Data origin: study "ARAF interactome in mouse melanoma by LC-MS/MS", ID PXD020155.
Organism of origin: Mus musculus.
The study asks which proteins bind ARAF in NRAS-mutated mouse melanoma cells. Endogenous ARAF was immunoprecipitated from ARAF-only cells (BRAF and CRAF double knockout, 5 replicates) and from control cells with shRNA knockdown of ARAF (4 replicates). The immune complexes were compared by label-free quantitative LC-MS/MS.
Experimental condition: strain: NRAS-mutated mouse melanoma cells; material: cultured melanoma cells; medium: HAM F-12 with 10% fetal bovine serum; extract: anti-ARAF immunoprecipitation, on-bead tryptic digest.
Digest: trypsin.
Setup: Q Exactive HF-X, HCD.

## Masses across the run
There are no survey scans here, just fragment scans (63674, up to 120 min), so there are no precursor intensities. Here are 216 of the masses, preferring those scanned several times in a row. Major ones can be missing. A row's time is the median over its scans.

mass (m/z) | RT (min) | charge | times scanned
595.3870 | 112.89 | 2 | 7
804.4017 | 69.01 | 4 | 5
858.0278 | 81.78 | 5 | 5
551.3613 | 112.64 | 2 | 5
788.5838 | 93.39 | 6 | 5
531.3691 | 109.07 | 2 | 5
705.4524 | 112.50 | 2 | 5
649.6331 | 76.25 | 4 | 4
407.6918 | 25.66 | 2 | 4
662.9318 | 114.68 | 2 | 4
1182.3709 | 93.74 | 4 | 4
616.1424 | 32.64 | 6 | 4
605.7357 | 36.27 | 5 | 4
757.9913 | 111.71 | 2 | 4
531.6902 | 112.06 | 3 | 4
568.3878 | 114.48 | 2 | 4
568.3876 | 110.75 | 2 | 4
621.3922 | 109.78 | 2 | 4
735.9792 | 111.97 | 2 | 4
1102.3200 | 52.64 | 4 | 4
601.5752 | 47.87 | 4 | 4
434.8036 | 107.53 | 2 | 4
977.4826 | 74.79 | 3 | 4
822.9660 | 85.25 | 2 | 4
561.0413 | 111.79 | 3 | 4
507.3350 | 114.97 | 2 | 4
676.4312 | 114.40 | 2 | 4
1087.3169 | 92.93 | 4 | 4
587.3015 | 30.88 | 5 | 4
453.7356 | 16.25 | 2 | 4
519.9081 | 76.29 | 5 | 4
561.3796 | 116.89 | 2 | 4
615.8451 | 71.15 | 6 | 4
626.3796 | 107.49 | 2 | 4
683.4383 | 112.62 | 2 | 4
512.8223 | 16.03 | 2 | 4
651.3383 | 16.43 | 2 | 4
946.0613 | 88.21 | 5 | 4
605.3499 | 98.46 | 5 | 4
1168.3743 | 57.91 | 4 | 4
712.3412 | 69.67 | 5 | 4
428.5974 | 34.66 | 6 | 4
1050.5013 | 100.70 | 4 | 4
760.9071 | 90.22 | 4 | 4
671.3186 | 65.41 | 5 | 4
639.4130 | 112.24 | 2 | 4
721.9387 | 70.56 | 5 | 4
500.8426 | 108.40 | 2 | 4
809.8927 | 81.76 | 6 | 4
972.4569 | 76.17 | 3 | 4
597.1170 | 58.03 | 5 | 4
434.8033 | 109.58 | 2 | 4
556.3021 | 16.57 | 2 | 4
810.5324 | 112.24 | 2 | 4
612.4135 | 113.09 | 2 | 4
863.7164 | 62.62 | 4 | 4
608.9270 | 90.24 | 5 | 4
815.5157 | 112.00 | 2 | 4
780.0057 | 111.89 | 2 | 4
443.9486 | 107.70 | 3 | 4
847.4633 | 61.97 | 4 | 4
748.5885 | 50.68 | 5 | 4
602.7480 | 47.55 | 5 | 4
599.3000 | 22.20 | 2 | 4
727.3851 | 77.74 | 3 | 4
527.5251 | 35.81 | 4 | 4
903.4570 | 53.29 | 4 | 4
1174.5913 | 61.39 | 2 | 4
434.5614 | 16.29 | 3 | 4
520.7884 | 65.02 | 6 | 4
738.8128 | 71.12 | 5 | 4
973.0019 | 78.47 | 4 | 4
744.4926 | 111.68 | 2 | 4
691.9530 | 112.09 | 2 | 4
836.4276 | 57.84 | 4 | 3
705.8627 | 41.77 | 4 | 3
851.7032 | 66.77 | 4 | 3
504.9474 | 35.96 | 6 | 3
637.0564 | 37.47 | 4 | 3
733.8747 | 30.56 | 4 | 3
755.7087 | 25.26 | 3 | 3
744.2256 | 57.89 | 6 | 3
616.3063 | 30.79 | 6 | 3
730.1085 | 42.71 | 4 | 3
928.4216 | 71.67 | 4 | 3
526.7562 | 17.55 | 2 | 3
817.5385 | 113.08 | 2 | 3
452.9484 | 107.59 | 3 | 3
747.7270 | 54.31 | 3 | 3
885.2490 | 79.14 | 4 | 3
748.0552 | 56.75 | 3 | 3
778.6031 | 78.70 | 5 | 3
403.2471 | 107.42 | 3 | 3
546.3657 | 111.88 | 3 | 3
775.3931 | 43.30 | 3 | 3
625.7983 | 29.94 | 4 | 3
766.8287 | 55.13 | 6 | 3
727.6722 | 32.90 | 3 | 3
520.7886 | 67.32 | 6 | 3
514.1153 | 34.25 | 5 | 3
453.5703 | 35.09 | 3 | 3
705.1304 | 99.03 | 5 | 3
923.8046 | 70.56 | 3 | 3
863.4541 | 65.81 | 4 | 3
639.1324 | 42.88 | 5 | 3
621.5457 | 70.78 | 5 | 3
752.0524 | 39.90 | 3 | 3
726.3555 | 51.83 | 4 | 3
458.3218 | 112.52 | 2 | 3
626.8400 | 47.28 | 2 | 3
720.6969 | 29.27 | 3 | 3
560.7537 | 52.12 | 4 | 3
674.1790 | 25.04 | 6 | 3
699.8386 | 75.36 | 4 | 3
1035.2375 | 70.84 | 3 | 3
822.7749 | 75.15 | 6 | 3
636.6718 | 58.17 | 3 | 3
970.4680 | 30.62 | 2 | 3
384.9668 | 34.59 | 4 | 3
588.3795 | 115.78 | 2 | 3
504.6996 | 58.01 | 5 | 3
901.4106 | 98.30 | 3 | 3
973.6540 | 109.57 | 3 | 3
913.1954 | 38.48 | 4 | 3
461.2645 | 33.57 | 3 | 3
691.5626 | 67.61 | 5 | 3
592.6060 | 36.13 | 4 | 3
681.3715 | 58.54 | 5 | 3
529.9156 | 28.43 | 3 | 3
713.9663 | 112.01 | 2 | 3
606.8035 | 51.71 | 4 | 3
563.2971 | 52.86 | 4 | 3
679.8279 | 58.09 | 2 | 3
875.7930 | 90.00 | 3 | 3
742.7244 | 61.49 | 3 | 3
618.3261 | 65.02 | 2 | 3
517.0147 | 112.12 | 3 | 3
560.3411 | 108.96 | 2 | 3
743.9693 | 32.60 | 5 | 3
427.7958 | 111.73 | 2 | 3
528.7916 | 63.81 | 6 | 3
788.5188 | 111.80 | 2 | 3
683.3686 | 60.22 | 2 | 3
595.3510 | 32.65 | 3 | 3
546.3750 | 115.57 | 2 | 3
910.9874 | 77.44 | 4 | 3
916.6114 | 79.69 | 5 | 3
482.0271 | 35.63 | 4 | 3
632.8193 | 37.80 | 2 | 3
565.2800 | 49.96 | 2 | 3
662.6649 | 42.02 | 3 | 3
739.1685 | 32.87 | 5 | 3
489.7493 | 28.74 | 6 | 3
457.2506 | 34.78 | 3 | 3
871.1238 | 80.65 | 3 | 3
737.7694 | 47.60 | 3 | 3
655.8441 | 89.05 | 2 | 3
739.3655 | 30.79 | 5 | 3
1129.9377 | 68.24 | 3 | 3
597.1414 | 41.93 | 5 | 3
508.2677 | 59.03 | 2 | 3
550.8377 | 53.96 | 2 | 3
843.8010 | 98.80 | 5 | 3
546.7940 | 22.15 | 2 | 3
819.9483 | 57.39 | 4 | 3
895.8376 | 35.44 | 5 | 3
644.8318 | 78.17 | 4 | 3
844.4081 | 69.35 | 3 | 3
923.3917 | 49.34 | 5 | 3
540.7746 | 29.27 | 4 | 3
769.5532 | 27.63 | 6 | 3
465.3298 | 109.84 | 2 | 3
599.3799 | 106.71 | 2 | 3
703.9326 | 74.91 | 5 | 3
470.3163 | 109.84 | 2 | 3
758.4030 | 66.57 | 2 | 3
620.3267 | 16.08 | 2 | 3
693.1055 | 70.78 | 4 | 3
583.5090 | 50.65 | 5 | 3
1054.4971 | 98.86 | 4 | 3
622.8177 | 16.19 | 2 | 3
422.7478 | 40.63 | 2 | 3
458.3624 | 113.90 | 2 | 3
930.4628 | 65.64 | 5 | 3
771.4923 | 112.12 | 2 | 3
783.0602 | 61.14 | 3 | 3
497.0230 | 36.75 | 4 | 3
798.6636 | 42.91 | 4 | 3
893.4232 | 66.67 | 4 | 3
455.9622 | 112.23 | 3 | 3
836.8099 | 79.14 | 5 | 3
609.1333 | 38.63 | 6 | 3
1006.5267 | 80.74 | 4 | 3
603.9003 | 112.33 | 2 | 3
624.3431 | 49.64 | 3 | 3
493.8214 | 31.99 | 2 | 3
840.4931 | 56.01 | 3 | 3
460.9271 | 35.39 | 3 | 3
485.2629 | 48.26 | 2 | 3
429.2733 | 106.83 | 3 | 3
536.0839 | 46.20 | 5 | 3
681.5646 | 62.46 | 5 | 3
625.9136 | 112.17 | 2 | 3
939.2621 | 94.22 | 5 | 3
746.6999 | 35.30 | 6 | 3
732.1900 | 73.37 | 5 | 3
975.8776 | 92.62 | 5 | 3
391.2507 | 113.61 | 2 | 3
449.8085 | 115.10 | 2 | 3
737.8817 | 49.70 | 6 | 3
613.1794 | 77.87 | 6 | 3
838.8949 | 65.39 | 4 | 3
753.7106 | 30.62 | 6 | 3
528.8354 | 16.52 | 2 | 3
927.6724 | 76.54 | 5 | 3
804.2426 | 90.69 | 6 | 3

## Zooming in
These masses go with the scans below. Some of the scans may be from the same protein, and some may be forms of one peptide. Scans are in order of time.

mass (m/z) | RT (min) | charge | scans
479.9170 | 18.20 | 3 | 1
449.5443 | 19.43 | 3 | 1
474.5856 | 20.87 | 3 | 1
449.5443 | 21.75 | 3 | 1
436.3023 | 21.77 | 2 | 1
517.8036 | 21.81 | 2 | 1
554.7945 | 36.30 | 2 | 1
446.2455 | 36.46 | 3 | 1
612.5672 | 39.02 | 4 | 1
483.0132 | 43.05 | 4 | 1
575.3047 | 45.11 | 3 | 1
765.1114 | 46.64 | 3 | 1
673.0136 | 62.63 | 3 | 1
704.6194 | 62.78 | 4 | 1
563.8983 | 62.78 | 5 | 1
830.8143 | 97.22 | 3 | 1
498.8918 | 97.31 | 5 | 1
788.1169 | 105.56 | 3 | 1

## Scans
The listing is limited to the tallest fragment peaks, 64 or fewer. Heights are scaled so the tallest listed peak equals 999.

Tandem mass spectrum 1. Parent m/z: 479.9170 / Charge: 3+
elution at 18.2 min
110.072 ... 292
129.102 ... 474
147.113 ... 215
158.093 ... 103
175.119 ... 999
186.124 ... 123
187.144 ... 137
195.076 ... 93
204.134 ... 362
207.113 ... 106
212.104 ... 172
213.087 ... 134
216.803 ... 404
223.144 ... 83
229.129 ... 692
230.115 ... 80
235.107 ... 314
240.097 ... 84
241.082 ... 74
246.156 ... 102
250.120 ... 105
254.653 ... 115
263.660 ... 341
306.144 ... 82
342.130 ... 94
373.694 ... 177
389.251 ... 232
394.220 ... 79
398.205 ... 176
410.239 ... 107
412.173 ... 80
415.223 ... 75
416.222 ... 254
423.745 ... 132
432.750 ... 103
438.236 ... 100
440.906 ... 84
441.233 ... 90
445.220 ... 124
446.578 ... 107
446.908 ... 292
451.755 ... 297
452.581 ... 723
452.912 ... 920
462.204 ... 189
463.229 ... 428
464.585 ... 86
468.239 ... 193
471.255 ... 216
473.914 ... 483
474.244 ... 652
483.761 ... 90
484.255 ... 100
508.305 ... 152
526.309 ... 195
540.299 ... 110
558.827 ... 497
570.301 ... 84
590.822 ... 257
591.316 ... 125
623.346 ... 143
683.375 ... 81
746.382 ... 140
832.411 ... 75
Annotated peaks: y1+ +R (175.119), y3+ +TL (389.251), y4+ +H (526.309), y4++ (263.660), y6++ +RH (410.239), y7++ +M[Oxidation] (483.761), y8++ +I (540.299), y9++ +T (590.822), y9+++ (394.220), y1-NH3+ (158.093), y3-H2O++ (186.124), y4-H2O+ (508.305), y4-H2O++ (254.653), y7-CH4SO++ (451.755), y9-CH4SO++ (558.827), b2-H2O+ (240.097), b2-NH3+ (241.082), b3-NH3+ (342.130), a2+ (230.115), parent-H2O+++ (473.914), parent-NH3+++ (474.244), immonium H (110.072)
Possible identities: {"QETIM[Oxidation]RHHTLR": "99%"}
From: Transcriptional repressor p66-beta (Gatad2b, Q8VHR5)

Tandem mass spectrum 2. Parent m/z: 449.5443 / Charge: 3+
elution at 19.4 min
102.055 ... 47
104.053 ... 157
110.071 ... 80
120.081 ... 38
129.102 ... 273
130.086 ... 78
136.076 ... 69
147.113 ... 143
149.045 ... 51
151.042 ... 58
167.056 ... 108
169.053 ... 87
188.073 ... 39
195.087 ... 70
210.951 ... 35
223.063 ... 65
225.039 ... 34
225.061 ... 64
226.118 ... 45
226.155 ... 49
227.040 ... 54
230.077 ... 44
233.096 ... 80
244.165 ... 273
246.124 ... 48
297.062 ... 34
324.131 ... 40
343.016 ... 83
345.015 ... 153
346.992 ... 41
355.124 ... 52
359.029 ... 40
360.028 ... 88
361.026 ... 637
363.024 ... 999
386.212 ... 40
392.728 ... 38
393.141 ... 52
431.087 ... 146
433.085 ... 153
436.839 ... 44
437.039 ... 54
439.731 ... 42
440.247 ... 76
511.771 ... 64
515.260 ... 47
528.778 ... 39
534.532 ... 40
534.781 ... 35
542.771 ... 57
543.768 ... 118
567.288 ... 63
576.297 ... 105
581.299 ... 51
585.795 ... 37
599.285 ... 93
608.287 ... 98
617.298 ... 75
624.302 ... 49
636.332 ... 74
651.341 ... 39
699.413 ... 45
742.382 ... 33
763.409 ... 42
Annotated peaks: y1+ +K (147.113), y6+ (763.409), y8++ +HE (515.260), y9++ +G (543.768), y10++ +E (608.287), y1-H2O+ (129.102), y1-NH3+ (130.086), y6-CH4SO+ (699.413), y9-CH4SO++ (511.771), y10-H2O++ (599.285), a2+ (233.096), immonium E (102.055), immonium M (104.053), immonium H (110.071)
Possible identities: {"MEGHEAM[Oxidation]ERLK": "99%"}
From: Transcriptional repressor p66-beta (Gatad2b, Q8VHR5)

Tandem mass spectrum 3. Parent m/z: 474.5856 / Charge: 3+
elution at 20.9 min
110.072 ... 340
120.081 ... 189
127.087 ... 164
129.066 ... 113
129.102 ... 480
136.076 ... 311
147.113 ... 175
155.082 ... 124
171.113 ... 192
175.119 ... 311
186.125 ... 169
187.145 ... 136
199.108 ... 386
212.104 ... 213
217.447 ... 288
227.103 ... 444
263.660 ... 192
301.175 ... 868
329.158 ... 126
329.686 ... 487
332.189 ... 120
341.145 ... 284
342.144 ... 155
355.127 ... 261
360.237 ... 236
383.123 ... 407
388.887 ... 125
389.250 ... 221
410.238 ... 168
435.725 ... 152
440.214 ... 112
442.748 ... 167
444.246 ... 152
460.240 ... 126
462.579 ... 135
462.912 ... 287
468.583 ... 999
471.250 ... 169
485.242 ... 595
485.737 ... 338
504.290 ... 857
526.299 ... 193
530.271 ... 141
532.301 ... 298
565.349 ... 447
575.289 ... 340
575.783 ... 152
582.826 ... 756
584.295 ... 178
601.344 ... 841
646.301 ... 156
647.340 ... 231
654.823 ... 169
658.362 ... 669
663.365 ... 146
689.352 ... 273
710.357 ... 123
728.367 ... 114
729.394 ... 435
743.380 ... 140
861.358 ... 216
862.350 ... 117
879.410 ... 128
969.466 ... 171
Compared with scan 1, this peptide measures about 15.99 Da lighter. Shared peaks include that scan's y1+, y3+, y4++ and y6++. Shifted by that mass, divided by the ion's charge: scan 1's y8++ to 532.301, y9++ to 582.826, y9+++ to 388.887.
Annotated peaks: y1+ +R (175.119), y3+ +TL (389.250), y4++ +H (263.660), y5+ +H (663.365), y5++ (332.189), y6++ +R (410.238), y8++ +IM (532.301), y9++ +T (582.826), y9+++ (388.887), y10++ +E (647.340), y3-H2O++ (186.125), b3-H2O+ (341.145), b7-NH3+ (879.410), b7-NH3++ (440.214), parent-H2O+++ (468.583), immonium H (110.072)
Possible identities: {"QETIMRHHTLR": "99%"}
From: Transcriptional repressor p66-beta (Gatad2b, Q8VHR5)
Looks chimeric with: PENVASRSGAPTAGPGSRGK (4+, m/z 474.75): y1+ (147.113), b2+ (227.103), y3+ (360.237), y5+ (504.290), y6+ (601.344), y7+ (658.362)

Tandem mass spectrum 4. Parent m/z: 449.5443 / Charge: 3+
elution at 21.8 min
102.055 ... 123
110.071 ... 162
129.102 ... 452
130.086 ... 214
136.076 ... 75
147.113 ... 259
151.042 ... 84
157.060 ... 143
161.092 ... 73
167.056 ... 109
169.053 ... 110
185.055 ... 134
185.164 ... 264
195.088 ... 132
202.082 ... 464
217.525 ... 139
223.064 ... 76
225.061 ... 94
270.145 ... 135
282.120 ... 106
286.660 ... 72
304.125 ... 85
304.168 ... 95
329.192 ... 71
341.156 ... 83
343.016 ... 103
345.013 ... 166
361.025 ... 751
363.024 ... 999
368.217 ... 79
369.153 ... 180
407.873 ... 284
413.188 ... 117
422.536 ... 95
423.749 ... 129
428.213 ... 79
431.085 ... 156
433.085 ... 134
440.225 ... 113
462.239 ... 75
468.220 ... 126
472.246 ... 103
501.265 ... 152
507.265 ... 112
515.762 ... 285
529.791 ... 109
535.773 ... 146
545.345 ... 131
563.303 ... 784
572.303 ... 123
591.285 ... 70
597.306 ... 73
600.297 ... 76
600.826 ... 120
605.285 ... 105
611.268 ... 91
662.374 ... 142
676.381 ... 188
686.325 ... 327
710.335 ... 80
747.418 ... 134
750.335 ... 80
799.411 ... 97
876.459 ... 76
Annotated peaks: y1+ +K (147.113), y4+ +ERL (545.345), y5+ +M (676.381), y6+ +A (747.418), y7+ +E (876.459), y8++ +H (507.265), y9++ +G (535.773), y10++ +E (600.297), y1-H2O+ (129.102), y1-NH3+ (130.086), y10-H2O++ (591.285), parent-CH4SO+++ (428.213), immonium E (102.055), immonium H (110.071)
Possible identities: {"M[Oxidation]EGHEAMERLK": "90%"}
From: Transcriptional repressor p66-beta (Gatad2b, Q8VHR5)

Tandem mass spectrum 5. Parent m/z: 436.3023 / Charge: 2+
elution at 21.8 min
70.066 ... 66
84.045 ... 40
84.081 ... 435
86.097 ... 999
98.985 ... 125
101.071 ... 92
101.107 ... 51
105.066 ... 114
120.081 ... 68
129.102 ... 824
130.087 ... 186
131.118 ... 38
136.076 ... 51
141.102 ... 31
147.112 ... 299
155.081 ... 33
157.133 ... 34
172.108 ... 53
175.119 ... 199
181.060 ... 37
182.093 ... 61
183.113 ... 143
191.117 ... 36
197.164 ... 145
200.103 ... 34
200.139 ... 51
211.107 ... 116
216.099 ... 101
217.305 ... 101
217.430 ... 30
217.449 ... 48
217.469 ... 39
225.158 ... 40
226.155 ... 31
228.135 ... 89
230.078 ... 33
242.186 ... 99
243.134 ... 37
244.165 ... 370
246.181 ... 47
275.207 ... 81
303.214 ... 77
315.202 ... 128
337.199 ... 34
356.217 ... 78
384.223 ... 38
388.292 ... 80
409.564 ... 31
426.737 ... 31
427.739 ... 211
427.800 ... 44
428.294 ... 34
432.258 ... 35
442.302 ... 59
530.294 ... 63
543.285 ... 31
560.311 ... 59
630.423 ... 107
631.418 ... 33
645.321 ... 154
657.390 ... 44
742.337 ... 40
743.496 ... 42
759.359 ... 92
Annotated peaks: y1+ +K (147.112), y2+ +K (275.207), y3+ +L (388.292), y5+ +IE (630.423), y6+ +I (743.496), b2+ +KI (242.186), y1-H2O+ (129.102), y1-NH3+ (130.087), b2-NH3+ (225.158), a1+ (101.107), IIE internal (356.217), immonium E-H2O (84.045), immonium K-NH3 (84.081), immonium L/I (86.097)
Possible identities: {"KIIELKK": "85%", "KLLASLVK": "5%"}
Different peptides fit this precursor.
From: T-complex protein 1 subunit zeta (Cct6a, P80317) (or a close relative)
Looks chimeric with: LNDSQAPK (2+, m/z 436.73): b2+ (228.135), y2+ (244.165), y3+ (315.202), y5+ (530.294), y6+ (645.321), y7+ (759.359)

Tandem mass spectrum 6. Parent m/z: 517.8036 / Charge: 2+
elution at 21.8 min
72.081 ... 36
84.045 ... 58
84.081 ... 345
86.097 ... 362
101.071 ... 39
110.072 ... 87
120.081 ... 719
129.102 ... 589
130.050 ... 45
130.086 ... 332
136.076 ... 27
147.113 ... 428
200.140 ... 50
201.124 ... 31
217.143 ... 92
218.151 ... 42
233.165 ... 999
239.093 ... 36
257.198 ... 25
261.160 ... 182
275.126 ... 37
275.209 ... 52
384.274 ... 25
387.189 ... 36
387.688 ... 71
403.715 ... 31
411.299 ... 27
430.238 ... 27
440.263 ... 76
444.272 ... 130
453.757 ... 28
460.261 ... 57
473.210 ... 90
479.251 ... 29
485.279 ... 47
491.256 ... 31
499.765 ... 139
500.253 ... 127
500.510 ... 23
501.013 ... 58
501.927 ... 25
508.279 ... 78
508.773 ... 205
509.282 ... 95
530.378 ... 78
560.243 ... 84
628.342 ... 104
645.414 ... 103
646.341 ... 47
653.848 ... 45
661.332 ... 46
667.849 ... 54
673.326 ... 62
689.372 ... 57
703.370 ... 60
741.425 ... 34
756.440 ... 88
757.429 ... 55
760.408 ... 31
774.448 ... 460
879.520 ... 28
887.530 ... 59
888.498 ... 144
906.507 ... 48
Annotated peaks: y1+ +K (147.113), y2+ +K (275.209), y4+ +RV (530.378), y5+ +D (645.414), y6+ +E (774.448), y7+ +I (887.530), y7++ (444.272), b2+ +FI (261.160), b5+ +EDR (661.332), b6+ +V (760.408), b7+ +K (888.498), y1-H2O+ (129.102), y1-NH3+ (130.086), y2-H2O+ (257.198), y6-H2O+ (756.440), y6-NH3+ (757.429), a2+ (233.165), parent-NH3++ (509.282), RVK internal (384.274), immonium V (72.081), immonium E-H2O (84.045), immonium K-NH3 (84.081), immonium L/I (86.097), immonium F (120.081)
Possible identities: {"FIEDRVKK": "99%"}
From: T-complex protein 1 subunit zeta (Cct6a, P80317)
Looks chimeric with: RNSDSLPHRLSAAK (3+, m/z 517.95): y2+ (218.151), b4+ (473.210), b5+ (560.243), b6+ (673.326), y8+ (879.520)

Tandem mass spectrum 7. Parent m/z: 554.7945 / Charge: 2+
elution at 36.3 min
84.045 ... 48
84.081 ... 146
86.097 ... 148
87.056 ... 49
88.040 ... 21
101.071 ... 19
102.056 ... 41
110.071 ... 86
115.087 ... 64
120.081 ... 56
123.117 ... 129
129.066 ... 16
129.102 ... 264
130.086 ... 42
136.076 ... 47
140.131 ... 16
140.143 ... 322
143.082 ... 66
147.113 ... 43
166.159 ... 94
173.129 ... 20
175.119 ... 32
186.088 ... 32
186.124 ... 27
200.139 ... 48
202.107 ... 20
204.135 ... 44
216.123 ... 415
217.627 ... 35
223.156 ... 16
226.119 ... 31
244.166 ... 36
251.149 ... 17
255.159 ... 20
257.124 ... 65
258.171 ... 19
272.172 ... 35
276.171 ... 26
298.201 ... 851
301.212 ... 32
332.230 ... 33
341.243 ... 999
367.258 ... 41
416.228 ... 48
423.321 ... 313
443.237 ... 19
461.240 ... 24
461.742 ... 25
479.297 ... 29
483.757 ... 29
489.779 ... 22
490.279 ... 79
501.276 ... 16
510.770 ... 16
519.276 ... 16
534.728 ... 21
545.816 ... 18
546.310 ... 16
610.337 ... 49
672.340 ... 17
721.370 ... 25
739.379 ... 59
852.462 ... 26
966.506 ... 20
Annotated peaks: y1+ +K (147.113), y2+ +G (204.135), y3+ +K (332.230), y4+ +F (479.297), y5+ +M (610.337), y6+ +E (739.379), y7+ +L (852.462), y8+ +N (966.506), y8++ (483.757), y9++ +A (519.276), b2+ +AA (143.082), b3+ +N (257.124), y1-H2O+ (129.102), y1-NH3+ (130.086), y2-H2O+ (186.124), y6-H2O+ (721.370), a2+ (115.087), immonium E-H2O (84.045), immonium K-NH3 (84.081), immonium L/I (86.097), immonium N (87.056), immonium E (102.056), immonium F (120.081)
Possible identities: {"AANLEMFKGK": "99%"}
From: Transcriptional repressor p66-beta (Gatad2b, Q8VHR5)

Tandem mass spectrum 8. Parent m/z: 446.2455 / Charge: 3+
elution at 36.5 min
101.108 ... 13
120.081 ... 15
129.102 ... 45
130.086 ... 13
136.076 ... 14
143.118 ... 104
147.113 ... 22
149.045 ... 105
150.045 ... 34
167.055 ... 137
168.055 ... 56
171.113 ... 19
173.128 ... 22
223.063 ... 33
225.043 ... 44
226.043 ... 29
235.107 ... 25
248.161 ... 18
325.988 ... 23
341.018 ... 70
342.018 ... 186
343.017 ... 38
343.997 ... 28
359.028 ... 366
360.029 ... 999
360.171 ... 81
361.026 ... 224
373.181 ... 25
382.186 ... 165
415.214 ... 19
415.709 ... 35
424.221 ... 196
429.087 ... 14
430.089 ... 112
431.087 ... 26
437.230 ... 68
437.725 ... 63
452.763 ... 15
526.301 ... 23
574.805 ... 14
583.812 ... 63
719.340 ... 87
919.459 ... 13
Annotated peaks: y1+ +K (147.113), y2+ +T (248.161), y8++ (452.763), y9++ +F (526.301), y10++ +D (583.812), b2+ +GL (171.113), y1-H2O+ (129.102), y1-NH3+ (130.086), y10-H2O++ (574.805), a2+ (143.118), immonium K (101.108), immonium F (120.081)
Possible identities: {"GLDFSDRIGKTK": "90%"}
From: Dynactin subunit 2 (Dctn2, Q99KJ8)

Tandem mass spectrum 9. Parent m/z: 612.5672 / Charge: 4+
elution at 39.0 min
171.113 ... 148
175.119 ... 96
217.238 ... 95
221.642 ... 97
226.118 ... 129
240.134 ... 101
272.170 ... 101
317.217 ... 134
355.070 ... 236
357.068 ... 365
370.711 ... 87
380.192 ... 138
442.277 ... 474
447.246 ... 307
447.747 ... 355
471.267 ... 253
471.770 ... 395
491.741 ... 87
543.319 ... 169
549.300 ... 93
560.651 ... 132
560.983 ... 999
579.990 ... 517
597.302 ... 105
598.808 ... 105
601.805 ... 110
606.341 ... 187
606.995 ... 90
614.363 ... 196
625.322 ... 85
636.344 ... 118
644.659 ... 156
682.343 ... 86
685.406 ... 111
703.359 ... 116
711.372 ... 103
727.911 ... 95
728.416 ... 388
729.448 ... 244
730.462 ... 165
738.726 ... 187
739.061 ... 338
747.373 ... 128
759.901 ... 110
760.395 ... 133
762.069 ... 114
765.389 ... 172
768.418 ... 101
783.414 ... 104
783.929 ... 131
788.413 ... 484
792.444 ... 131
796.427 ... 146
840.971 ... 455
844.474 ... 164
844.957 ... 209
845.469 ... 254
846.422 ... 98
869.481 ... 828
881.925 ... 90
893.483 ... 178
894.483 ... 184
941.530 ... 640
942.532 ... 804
Annotated peaks: none made
Possible identities: unassigned

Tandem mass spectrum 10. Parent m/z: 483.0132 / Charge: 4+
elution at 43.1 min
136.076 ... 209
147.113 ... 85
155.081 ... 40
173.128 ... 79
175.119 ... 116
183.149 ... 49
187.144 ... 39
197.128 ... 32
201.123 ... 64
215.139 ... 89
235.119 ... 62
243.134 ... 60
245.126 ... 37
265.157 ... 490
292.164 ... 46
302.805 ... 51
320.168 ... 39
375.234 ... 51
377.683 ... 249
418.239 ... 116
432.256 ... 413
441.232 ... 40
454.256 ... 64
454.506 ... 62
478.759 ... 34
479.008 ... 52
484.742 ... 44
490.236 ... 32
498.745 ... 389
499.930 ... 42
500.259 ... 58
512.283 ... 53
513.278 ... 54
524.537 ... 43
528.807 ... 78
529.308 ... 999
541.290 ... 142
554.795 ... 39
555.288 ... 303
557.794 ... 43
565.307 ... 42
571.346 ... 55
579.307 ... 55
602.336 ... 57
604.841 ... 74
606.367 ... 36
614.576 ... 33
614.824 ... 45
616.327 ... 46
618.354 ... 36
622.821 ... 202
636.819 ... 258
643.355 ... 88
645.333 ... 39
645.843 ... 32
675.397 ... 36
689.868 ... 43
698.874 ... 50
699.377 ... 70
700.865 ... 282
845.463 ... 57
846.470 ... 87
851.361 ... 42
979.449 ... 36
Annotated peaks: y1+ +R (175.119), y3+ +LS (375.234), y4+ +G (432.256), y5+ +P (529.308), y5++ (265.157), y15++++ (454.256), b5++ (320.168), b6++ +D (377.683), b8++ +LE (498.745), b9++ +I (555.288), b10++ +Y (636.819), b11++ +K (700.865), b12+++ +P (499.930), y2-NH3+ (245.126), y5-NH3+ (512.283), b8-NH3+ (979.449), b8-NH3++ (490.236), parent-NH3++++ (478.759), PG internal (155.081), LS-CO internal (173.128), LS internal (201.123), LE-CO internal (215.139), LE internal (243.134), YK internal (292.164), immonium Y (136.076), y15++++ isotope (454.506), parent-NH3++++ isotope (479.008)
Possible identities: {"DNRRPDLEIYKPGLSR": "99%"}
From: Telomerase-binding protein EST1A (Smg6, P61406)

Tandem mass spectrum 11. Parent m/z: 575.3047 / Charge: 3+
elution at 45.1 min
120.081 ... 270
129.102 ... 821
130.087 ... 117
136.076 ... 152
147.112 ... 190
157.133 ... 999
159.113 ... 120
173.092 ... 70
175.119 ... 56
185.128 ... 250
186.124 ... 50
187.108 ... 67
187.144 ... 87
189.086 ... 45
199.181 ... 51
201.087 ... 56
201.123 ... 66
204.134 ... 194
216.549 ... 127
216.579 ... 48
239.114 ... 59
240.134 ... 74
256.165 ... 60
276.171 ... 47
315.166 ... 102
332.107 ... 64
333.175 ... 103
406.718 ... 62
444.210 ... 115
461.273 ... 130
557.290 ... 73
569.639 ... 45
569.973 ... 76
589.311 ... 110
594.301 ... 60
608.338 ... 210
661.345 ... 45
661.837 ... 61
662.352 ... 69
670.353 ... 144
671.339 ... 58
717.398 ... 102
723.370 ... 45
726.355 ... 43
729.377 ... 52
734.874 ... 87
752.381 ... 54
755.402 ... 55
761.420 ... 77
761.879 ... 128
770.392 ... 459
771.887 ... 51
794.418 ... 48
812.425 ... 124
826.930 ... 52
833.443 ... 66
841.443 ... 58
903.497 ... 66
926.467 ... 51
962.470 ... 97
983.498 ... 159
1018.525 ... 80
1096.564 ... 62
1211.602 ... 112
Annotated peaks: y1+ +K (147.112), y2+ +G (204.134), y3+ +E (333.175), y4+ +K (461.273), y5+ +F (608.338), y6+ +F (755.402), y7+ +G (812.425), y7++ (406.718), y8+ +N (926.467), y9+ +G (983.498), y10+ +L (1096.564), y11+ +D (1211.602), y12++ +K (670.353), y13++ +E (734.874), y14++ +A (770.392), y15++ +I (826.930), b2+ +AI (185.128), b3+ +A (256.165), y1-H2O+ (129.102), y1-NH3+ (130.087), y2-H2O+ (186.124), y2-NH3+ (187.108), y3-H2O+ (315.166), y7-H2O+ (794.418), y12-H2O++ (661.345), y12-NH3++ (661.837), y13-NH3++ (726.355), y14-NH3++ (761.879), b14-NH3++ (752.381), a2+ (157.133), AE-CO internal (173.092), AE internal (201.087), FK internal (276.171), AEKD internal (444.210), immonium F (120.081)
Possible identities: {"AIAEKDLGNGFFKEGK": "99%"}
From: RNA polymerase II-associated protein 3 (Rpap3, Q9D706)

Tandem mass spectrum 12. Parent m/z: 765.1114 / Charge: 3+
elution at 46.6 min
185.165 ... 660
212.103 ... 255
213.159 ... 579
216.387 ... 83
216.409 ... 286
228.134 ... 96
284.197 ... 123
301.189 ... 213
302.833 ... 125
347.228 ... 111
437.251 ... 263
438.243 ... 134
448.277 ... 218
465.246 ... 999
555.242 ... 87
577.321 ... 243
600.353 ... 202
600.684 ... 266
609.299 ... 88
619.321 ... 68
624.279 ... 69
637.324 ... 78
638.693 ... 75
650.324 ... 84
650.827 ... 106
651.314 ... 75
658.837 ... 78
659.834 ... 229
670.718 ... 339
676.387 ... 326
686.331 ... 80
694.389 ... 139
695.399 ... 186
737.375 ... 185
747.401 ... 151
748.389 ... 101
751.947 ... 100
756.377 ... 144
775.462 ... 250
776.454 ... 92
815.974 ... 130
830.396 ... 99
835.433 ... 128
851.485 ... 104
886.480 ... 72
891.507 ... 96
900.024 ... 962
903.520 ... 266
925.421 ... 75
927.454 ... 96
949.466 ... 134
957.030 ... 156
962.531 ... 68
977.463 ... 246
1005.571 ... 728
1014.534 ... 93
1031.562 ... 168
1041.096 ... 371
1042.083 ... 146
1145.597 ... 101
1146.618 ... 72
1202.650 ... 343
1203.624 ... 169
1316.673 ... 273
Annotated peaks: y13++ (695.399), y14++ +L (751.947), y15++ +Q (815.974), y16++ +A (851.485), y17++ +P (900.024), y18++ +N (957.030), y19++ +P (1005.571), y19+++ (670.718), y20++ +A (1041.096), y20+++ (694.389), b2+ +VI (213.159), b3+ +A (284.197), y17-NH3++ (891.507), a2+ (185.165)
Possible identities: {"VIAPNPAQLQGQRGPPKPGIVR": "90%"}
From: Transcriptional repressor p66-beta (Gatad2b, Q8VHR5)
Looks chimeric with: VLNGNQQVVETSLK (2+, m/z 764.92): y3+ (347.228), y4+ (448.277), y5+ (577.321), y6+ (676.387), y12+ (1316.673)

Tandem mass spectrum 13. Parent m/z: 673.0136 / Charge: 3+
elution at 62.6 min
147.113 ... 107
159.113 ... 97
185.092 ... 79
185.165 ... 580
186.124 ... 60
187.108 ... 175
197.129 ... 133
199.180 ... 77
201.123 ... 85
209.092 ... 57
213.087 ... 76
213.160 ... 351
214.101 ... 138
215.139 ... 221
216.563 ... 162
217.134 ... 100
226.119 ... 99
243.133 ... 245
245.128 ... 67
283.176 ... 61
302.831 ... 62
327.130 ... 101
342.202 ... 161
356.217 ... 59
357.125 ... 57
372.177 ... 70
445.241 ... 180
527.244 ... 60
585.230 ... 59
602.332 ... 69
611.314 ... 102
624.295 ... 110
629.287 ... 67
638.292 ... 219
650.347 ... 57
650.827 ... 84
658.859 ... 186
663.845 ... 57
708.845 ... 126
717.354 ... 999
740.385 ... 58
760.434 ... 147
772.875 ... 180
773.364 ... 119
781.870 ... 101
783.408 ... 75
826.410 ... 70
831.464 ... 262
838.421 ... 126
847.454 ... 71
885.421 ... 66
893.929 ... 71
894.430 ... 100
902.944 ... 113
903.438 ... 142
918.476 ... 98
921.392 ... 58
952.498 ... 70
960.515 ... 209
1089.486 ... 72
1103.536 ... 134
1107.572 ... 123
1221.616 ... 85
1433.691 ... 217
Annotated peaks: y1+ +K (147.113), y6+ (760.434), y7+ +A (831.464), y8+ +E (960.515), y9+ +F (1107.572), y10+ +N (1221.616), y10++ (611.314), y12+ +PD (1433.691), y12++ (717.354), y13++ +E (781.870), y14++ +L (838.421), y15++ +E (902.944), b2+ +VL (213.160), b3+ +E (342.202), y12-NH3++ (708.845), y13-H2O++ (772.875), y13-NH3++ (773.364), y15-H2O++ (893.929), y15-NH3++ (894.430), a2+ (185.165), PD-CO internal (185.092), PD internal (213.087), LE-CO internal (215.139), LE internal (243.133), PDN internal (327.130), LEL internal (356.217), ELE internal (372.177)
Possible identities: {"VLELEPDNFEATNELRK": "99%"}
From: RNA polymerase II-associated protein 3 (Rpap3, Q9D706)

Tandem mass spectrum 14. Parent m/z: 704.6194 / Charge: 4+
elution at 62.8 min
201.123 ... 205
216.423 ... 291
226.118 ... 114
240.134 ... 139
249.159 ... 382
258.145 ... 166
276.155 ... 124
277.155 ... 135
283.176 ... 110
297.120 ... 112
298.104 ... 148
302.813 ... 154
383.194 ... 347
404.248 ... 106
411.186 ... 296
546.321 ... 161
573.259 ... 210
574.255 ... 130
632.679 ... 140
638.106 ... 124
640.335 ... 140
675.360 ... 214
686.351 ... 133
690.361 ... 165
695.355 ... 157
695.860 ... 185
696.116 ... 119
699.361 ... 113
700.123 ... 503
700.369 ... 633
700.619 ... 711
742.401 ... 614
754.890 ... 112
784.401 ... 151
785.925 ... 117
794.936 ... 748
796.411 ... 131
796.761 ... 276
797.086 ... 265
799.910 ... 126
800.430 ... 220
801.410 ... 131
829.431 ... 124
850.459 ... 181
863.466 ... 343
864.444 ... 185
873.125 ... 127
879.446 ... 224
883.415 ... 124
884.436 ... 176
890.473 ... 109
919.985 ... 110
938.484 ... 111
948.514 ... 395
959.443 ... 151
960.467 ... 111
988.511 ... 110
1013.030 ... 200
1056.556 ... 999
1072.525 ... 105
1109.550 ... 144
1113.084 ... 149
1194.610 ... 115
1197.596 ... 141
Annotated peaks: y2+ +EK (276.155), y3+ +K (404.248), y5+ +AA (546.321), y6+ +E (675.360), y8+ +GF (879.446), y10+ +TE (1109.550), y14++ (794.936), y15++ +H (863.466), y17++ +GL (948.514), y17+++ (632.679), y18++ +E (1013.030), y19++ +S (1056.556), y20++ +I (1113.084), y20+++ (742.401), y21++ +Y (1194.610), y21+++ (796.761), b24+++ (890.473), y2-H2O+ (258.145), y14-H2O++ (785.925), b3-H2O+ (297.120), b3-NH3+ (298.104), b4-NH3+ (411.186), b5-H2O+ (573.259), b5-NH3+ (574.255), b6-H2O+ (686.351), b9-H2O+ (959.443), b10-H2O+ (1072.525), b18-H2O++ (988.511), b22-H2O++ (1197.596), parent-H2O++++ (700.123), parent-NH3++++ (700.369), IS internal (201.123), LY-CO internal (249.159), LY internal (277.155), parent-NH3++++ isotope (700.619)
Possible identities: {"QADLYISEGLHPRIITEGFEAAKEK": "99%"}
From: T-complex protein 1 subunit zeta (Cct6a, P80317)

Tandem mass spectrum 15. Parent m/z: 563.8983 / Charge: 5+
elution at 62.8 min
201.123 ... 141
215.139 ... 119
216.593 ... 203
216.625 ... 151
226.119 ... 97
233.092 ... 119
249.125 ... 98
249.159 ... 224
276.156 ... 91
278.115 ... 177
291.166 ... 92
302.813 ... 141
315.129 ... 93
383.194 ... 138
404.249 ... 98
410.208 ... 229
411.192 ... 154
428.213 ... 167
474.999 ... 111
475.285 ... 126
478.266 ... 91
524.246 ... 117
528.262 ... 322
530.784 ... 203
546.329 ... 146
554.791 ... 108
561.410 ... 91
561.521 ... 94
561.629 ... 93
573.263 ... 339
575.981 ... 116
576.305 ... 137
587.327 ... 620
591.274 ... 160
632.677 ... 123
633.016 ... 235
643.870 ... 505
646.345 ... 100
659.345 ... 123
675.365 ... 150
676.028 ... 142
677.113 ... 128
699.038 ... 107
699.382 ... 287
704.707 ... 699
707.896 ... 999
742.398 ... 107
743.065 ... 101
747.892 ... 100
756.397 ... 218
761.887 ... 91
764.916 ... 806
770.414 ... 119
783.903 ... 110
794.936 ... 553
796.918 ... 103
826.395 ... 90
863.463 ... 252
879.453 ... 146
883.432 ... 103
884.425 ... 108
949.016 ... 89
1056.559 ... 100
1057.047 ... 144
The same neutral mass as scan 14, at another charge and at about the same time. The peaks in common include scan 14's y5+, y6+, y8+, y14++, y15++, y17+++, y19++ and y20+++.
Annotated peaks: y2+ +EK (276.156), y3+ +K (404.249), y4+ +A (475.285), y5+ +A (546.329), y6+ +E (675.365), y8+ +GF (879.453), y14++ (794.936), y15++ +H (863.463), y15+++ (575.981), y17+++ +GL (632.677), y19++ +SE (1056.559), y19+++ (704.707), y20+++ +I (742.398), b3+ +QAD (315.129), b4+ +L (428.213), b5+ +Y (591.274), b17+++ (646.345), y12-H2O++ (659.345), b4-H2O+ (410.208), b4-NH3+ (411.192), b5-H2O+ (573.263), y17+++ isotope (633.016)
Possible identities: {"QADLYISEGLHPRIITEGFEAAKEK": "99%"}
From: T-complex protein 1 subunit zeta (Cct6a, P80317)

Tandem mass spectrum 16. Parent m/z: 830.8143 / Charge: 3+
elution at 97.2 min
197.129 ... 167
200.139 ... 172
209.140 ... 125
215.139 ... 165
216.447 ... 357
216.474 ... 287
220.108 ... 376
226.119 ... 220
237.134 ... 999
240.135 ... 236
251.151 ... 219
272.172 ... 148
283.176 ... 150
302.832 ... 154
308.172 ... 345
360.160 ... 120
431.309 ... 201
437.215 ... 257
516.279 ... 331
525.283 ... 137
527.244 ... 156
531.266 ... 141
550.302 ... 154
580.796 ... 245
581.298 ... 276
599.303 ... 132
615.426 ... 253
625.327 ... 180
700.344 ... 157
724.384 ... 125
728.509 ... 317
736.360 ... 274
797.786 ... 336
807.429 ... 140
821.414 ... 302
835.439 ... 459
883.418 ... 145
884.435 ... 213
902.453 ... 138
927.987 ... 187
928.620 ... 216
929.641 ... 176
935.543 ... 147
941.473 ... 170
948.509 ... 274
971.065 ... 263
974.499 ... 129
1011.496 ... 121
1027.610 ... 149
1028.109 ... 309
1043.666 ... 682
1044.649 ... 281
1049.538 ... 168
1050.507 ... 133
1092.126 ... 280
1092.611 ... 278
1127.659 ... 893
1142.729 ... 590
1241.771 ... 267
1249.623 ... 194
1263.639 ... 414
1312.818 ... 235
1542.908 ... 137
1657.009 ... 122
Annotated peaks: y3+ +RKK (431.309), y5+ +AI (615.426), y6+ +L (728.509), y8+ +SI (928.620), y9+ +D (1043.666), y10+ +V (1142.729), y11+ +V (1241.771), y12+ +A (1312.818), y14+ +TE (1542.908), y17++ +DVL (935.543), y18++ +A (971.065), y19++ +L (1027.610), y20++ +E (1092.126), y21++ +A (1127.659), y22+++ +H (797.786), b2+ +VH (237.134), b3+ +A (308.172), b4+ +E (437.215), b5+ +L (550.302), b7+ +AD (736.360), b8+ +V (835.439), b9+ +L (948.509), b10++ +T (525.283), b12+ +EA (1249.623), b12++ (625.327), b14++ +VV (724.384), b10-H2O++ (516.279), b11-H2O++ (580.796), a2+ (209.140), a8+ (807.429), LT-H2O internal (197.129), LT internal (215.139), b11-H2O++ isotope (581.298), y19++ isotope (1028.109)
Possible identities: {"VHAELADVLTEAVVDSILAIRKK": "99%"}
From: T-complex protein 1 subunit zeta (Cct6a, P80317)

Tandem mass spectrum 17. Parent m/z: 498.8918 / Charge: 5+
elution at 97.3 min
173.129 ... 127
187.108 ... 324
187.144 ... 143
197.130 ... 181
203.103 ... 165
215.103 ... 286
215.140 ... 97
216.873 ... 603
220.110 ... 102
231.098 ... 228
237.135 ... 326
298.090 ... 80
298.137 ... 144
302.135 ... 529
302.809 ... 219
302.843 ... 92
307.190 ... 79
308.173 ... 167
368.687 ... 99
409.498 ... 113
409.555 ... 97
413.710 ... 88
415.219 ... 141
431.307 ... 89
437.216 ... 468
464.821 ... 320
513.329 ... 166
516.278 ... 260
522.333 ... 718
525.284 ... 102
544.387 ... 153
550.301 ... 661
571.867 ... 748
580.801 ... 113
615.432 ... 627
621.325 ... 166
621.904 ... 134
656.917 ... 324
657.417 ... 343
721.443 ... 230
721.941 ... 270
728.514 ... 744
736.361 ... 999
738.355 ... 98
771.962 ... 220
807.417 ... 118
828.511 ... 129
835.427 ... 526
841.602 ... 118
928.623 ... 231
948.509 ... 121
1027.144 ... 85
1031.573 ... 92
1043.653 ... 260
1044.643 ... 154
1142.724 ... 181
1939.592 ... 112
The same neutral mass as scan 16, at another charge and at about the same time. Recurring here: scan 16's b9+, b10++, y3+, y5+, y6+, y8+, y9+ and y10+.
Annotated peaks: y3+ +RKK (431.307), y4+ +I (544.387), y5+ +A (615.432), y6+ +L (728.514), y7+ +I (841.602), y8+ +S (928.623), y8++ (464.821), y9+ +D (1043.653), y9++ (522.333), y10+ +V (1142.724), y10++ (571.867), y12++ +AV (656.917), y13++ +E (721.443), y14++ +T (771.962), y15++ +L (828.511), b2+ +VH (237.135), b3+ +A (308.173), b4+ +E (437.216), b5+ +L (550.301), b6+ +A (621.325), b7+ +D (736.361), b7++ (368.687), b8+ +V (835.427), b9+ +L (948.509), b10++ +T (525.284), y9-H2O++ (513.329), b10-H2O++ (516.278), b11-H2O++ (580.801), DV-CO internal (187.108), LT-CO internal (187.144), LT-H2O internal (197.130), TE-CO internal (203.103), DV internal (215.103), LT internal (215.140), TE internal (231.098), TEA internal (302.135), LTEA internal (415.219), y12++ isotope (657.417), y13++ isotope (721.941)
Possible identities: {"VHAELADVLTEAVVDSILAIRKK": "99%"}
From: T-complex protein 1 subunit zeta (Cct6a, P80317)

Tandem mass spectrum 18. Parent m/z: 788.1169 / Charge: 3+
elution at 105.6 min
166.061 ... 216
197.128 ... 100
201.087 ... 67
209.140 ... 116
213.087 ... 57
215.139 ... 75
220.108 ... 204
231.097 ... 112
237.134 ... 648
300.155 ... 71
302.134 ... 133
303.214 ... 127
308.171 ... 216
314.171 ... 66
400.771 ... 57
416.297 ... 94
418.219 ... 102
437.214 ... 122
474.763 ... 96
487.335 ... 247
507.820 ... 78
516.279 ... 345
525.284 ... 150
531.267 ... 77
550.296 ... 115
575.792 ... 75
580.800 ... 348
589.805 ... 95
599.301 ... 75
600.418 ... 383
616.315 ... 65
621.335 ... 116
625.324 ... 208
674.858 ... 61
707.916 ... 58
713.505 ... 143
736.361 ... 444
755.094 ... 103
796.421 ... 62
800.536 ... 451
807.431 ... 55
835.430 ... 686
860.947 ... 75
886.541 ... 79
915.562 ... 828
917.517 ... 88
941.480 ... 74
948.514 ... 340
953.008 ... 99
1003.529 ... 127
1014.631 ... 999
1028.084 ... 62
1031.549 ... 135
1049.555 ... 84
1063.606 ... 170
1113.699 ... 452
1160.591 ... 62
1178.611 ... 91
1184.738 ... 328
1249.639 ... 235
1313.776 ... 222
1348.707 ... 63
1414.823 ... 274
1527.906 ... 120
Relative to scan 16, the neutral mass is about 128.09 Da lighter. The peaks in common include scan 16's b4+, b5+, b7+, b8+, b9+, b10++, b12+ and b12++. Shifted by that mass: scan 16's y3+ to 303.214 (y2+ here), y5+ to 487.335 (y4+ here), y6+ to 600.418 (y5+ here), y8+ to 800.536 (y7+ here), y9+ to 915.562 (y8+ here).
Annotated peaks: y2+ +RK (303.214), y3+ +I (416.297), y4+ +A (487.335), y5+ +L (600.418), y6+ +I (713.505), y7+ +S (800.536), y7++ (400.771), y8+ +D (915.562), y9+ +V (1014.631), y9++ (507.820), y10+ +V (1113.699), y11+ +A (1184.738), y12+ +E (1313.776), y13+ +T (1414.823), y13++ (707.916), y14+ +L (1527.906), y19++ (1028.084), y20++ +A (1063.606), y21+++ +H (755.094), b2+ +VH (237.134), b3+ +A (308.171), b4+ +E (437.214), b5+ +L (550.296), b6+ +A (621.335), b7+ +D (736.361), b8+ +V (835.430), b8++ (418.219), b9+ +L (948.514), b9++ (474.763), b10+ +T (1049.555), b10++ (525.284), b11+ +E (1178.611), b11++ (589.805), b12+ +A (1249.639), b12++ (625.324), b13+ +V (1348.707), b13++ (674.858), b10-H2O+ (1031.549), b10-H2O++ (516.279), b11-H2O+ (1160.591), b11-H2O++ (580.800), b12-H2O++ (616.315), a2+ (209.140), a8+ (807.431), LT-H2O internal (197.128), AE internal (201.087), TE-H2O internal (213.087), LT internal (215.139), TE internal (231.097), LAD internal (300.155), TEA internal (302.134), AEL internal (314.171)
Possible identities: {"VHAELADVLTEAVVDSILAIRK": "99%"}
From: T-complex protein 1 subunit zeta (Cct6a, P80317)

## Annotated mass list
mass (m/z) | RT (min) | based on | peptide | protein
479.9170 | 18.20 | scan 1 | QETIM[Oxidation]RHHTLR | Gatad2b
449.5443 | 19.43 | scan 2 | MEGHEAM[Oxidation]ERLK | Gatad2b
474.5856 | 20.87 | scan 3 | QETIMRHHTLR | Gatad2b
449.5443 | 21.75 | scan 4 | M[Oxidation]EGHEAMERLK | Gatad2b
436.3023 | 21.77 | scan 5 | KIIELKK | Cct6a (or a close relative)
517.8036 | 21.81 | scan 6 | FIEDRVKK | Cct6a
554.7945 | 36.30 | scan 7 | AANLEMFKGK | Gatad2b
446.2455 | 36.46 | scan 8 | GLDFSDRIGKTK | Dctn2
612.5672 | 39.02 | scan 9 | unknown | -
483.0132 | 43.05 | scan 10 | DNRRPDLEIYKPGLSR | Smg6
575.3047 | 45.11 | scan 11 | AIAEKDLGNGFFKEGK | Rpap3
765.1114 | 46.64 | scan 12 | VIAPNPAQLQGQRGPPKPGIVR | Gatad2b
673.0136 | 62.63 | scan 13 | VLELEPDNFEATNELRK | Rpap3
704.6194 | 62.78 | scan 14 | QADLYISEGLHPRIITEGFEAAKEK | Cct6a
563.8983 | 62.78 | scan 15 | QADLYISEGLHPRIITEGFEAAKEK | Cct6a
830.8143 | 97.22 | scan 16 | VHAELADVLTEAVVDSILAIRKK | Cct6a
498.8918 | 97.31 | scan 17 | VHAELADVLTEAVVDSILAIRKK | Cct6a
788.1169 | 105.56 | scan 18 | VHAELADVLTEAVVDSILAIRK | Cct6a

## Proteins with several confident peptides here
- Scans 1, 2, 3, 4, 7 and 12: 4 peptides of Transcriptional repressor p66-beta (Gatad2b, Q8VHR5). These scans cover residues 34-44, 149-158, 266-287 and 500-510 of its 594 residues.
- Scans 5, 6, 14, 15, 16, 17 and 18: 5 peptides of T-complex protein 1 subunit zeta (Cct6a, P80317). These scans cover residues 105-129, 160-182 and 266-279 of its 531 residues. 1 of the peptides could also come from a close relative.
- Scans 11 and 13: 2 peptides of RNA polymerase II-associated protein 3 (Rpap3, Q9D706). These scans cover residues 228-244 and 284-299 of its 660 residues.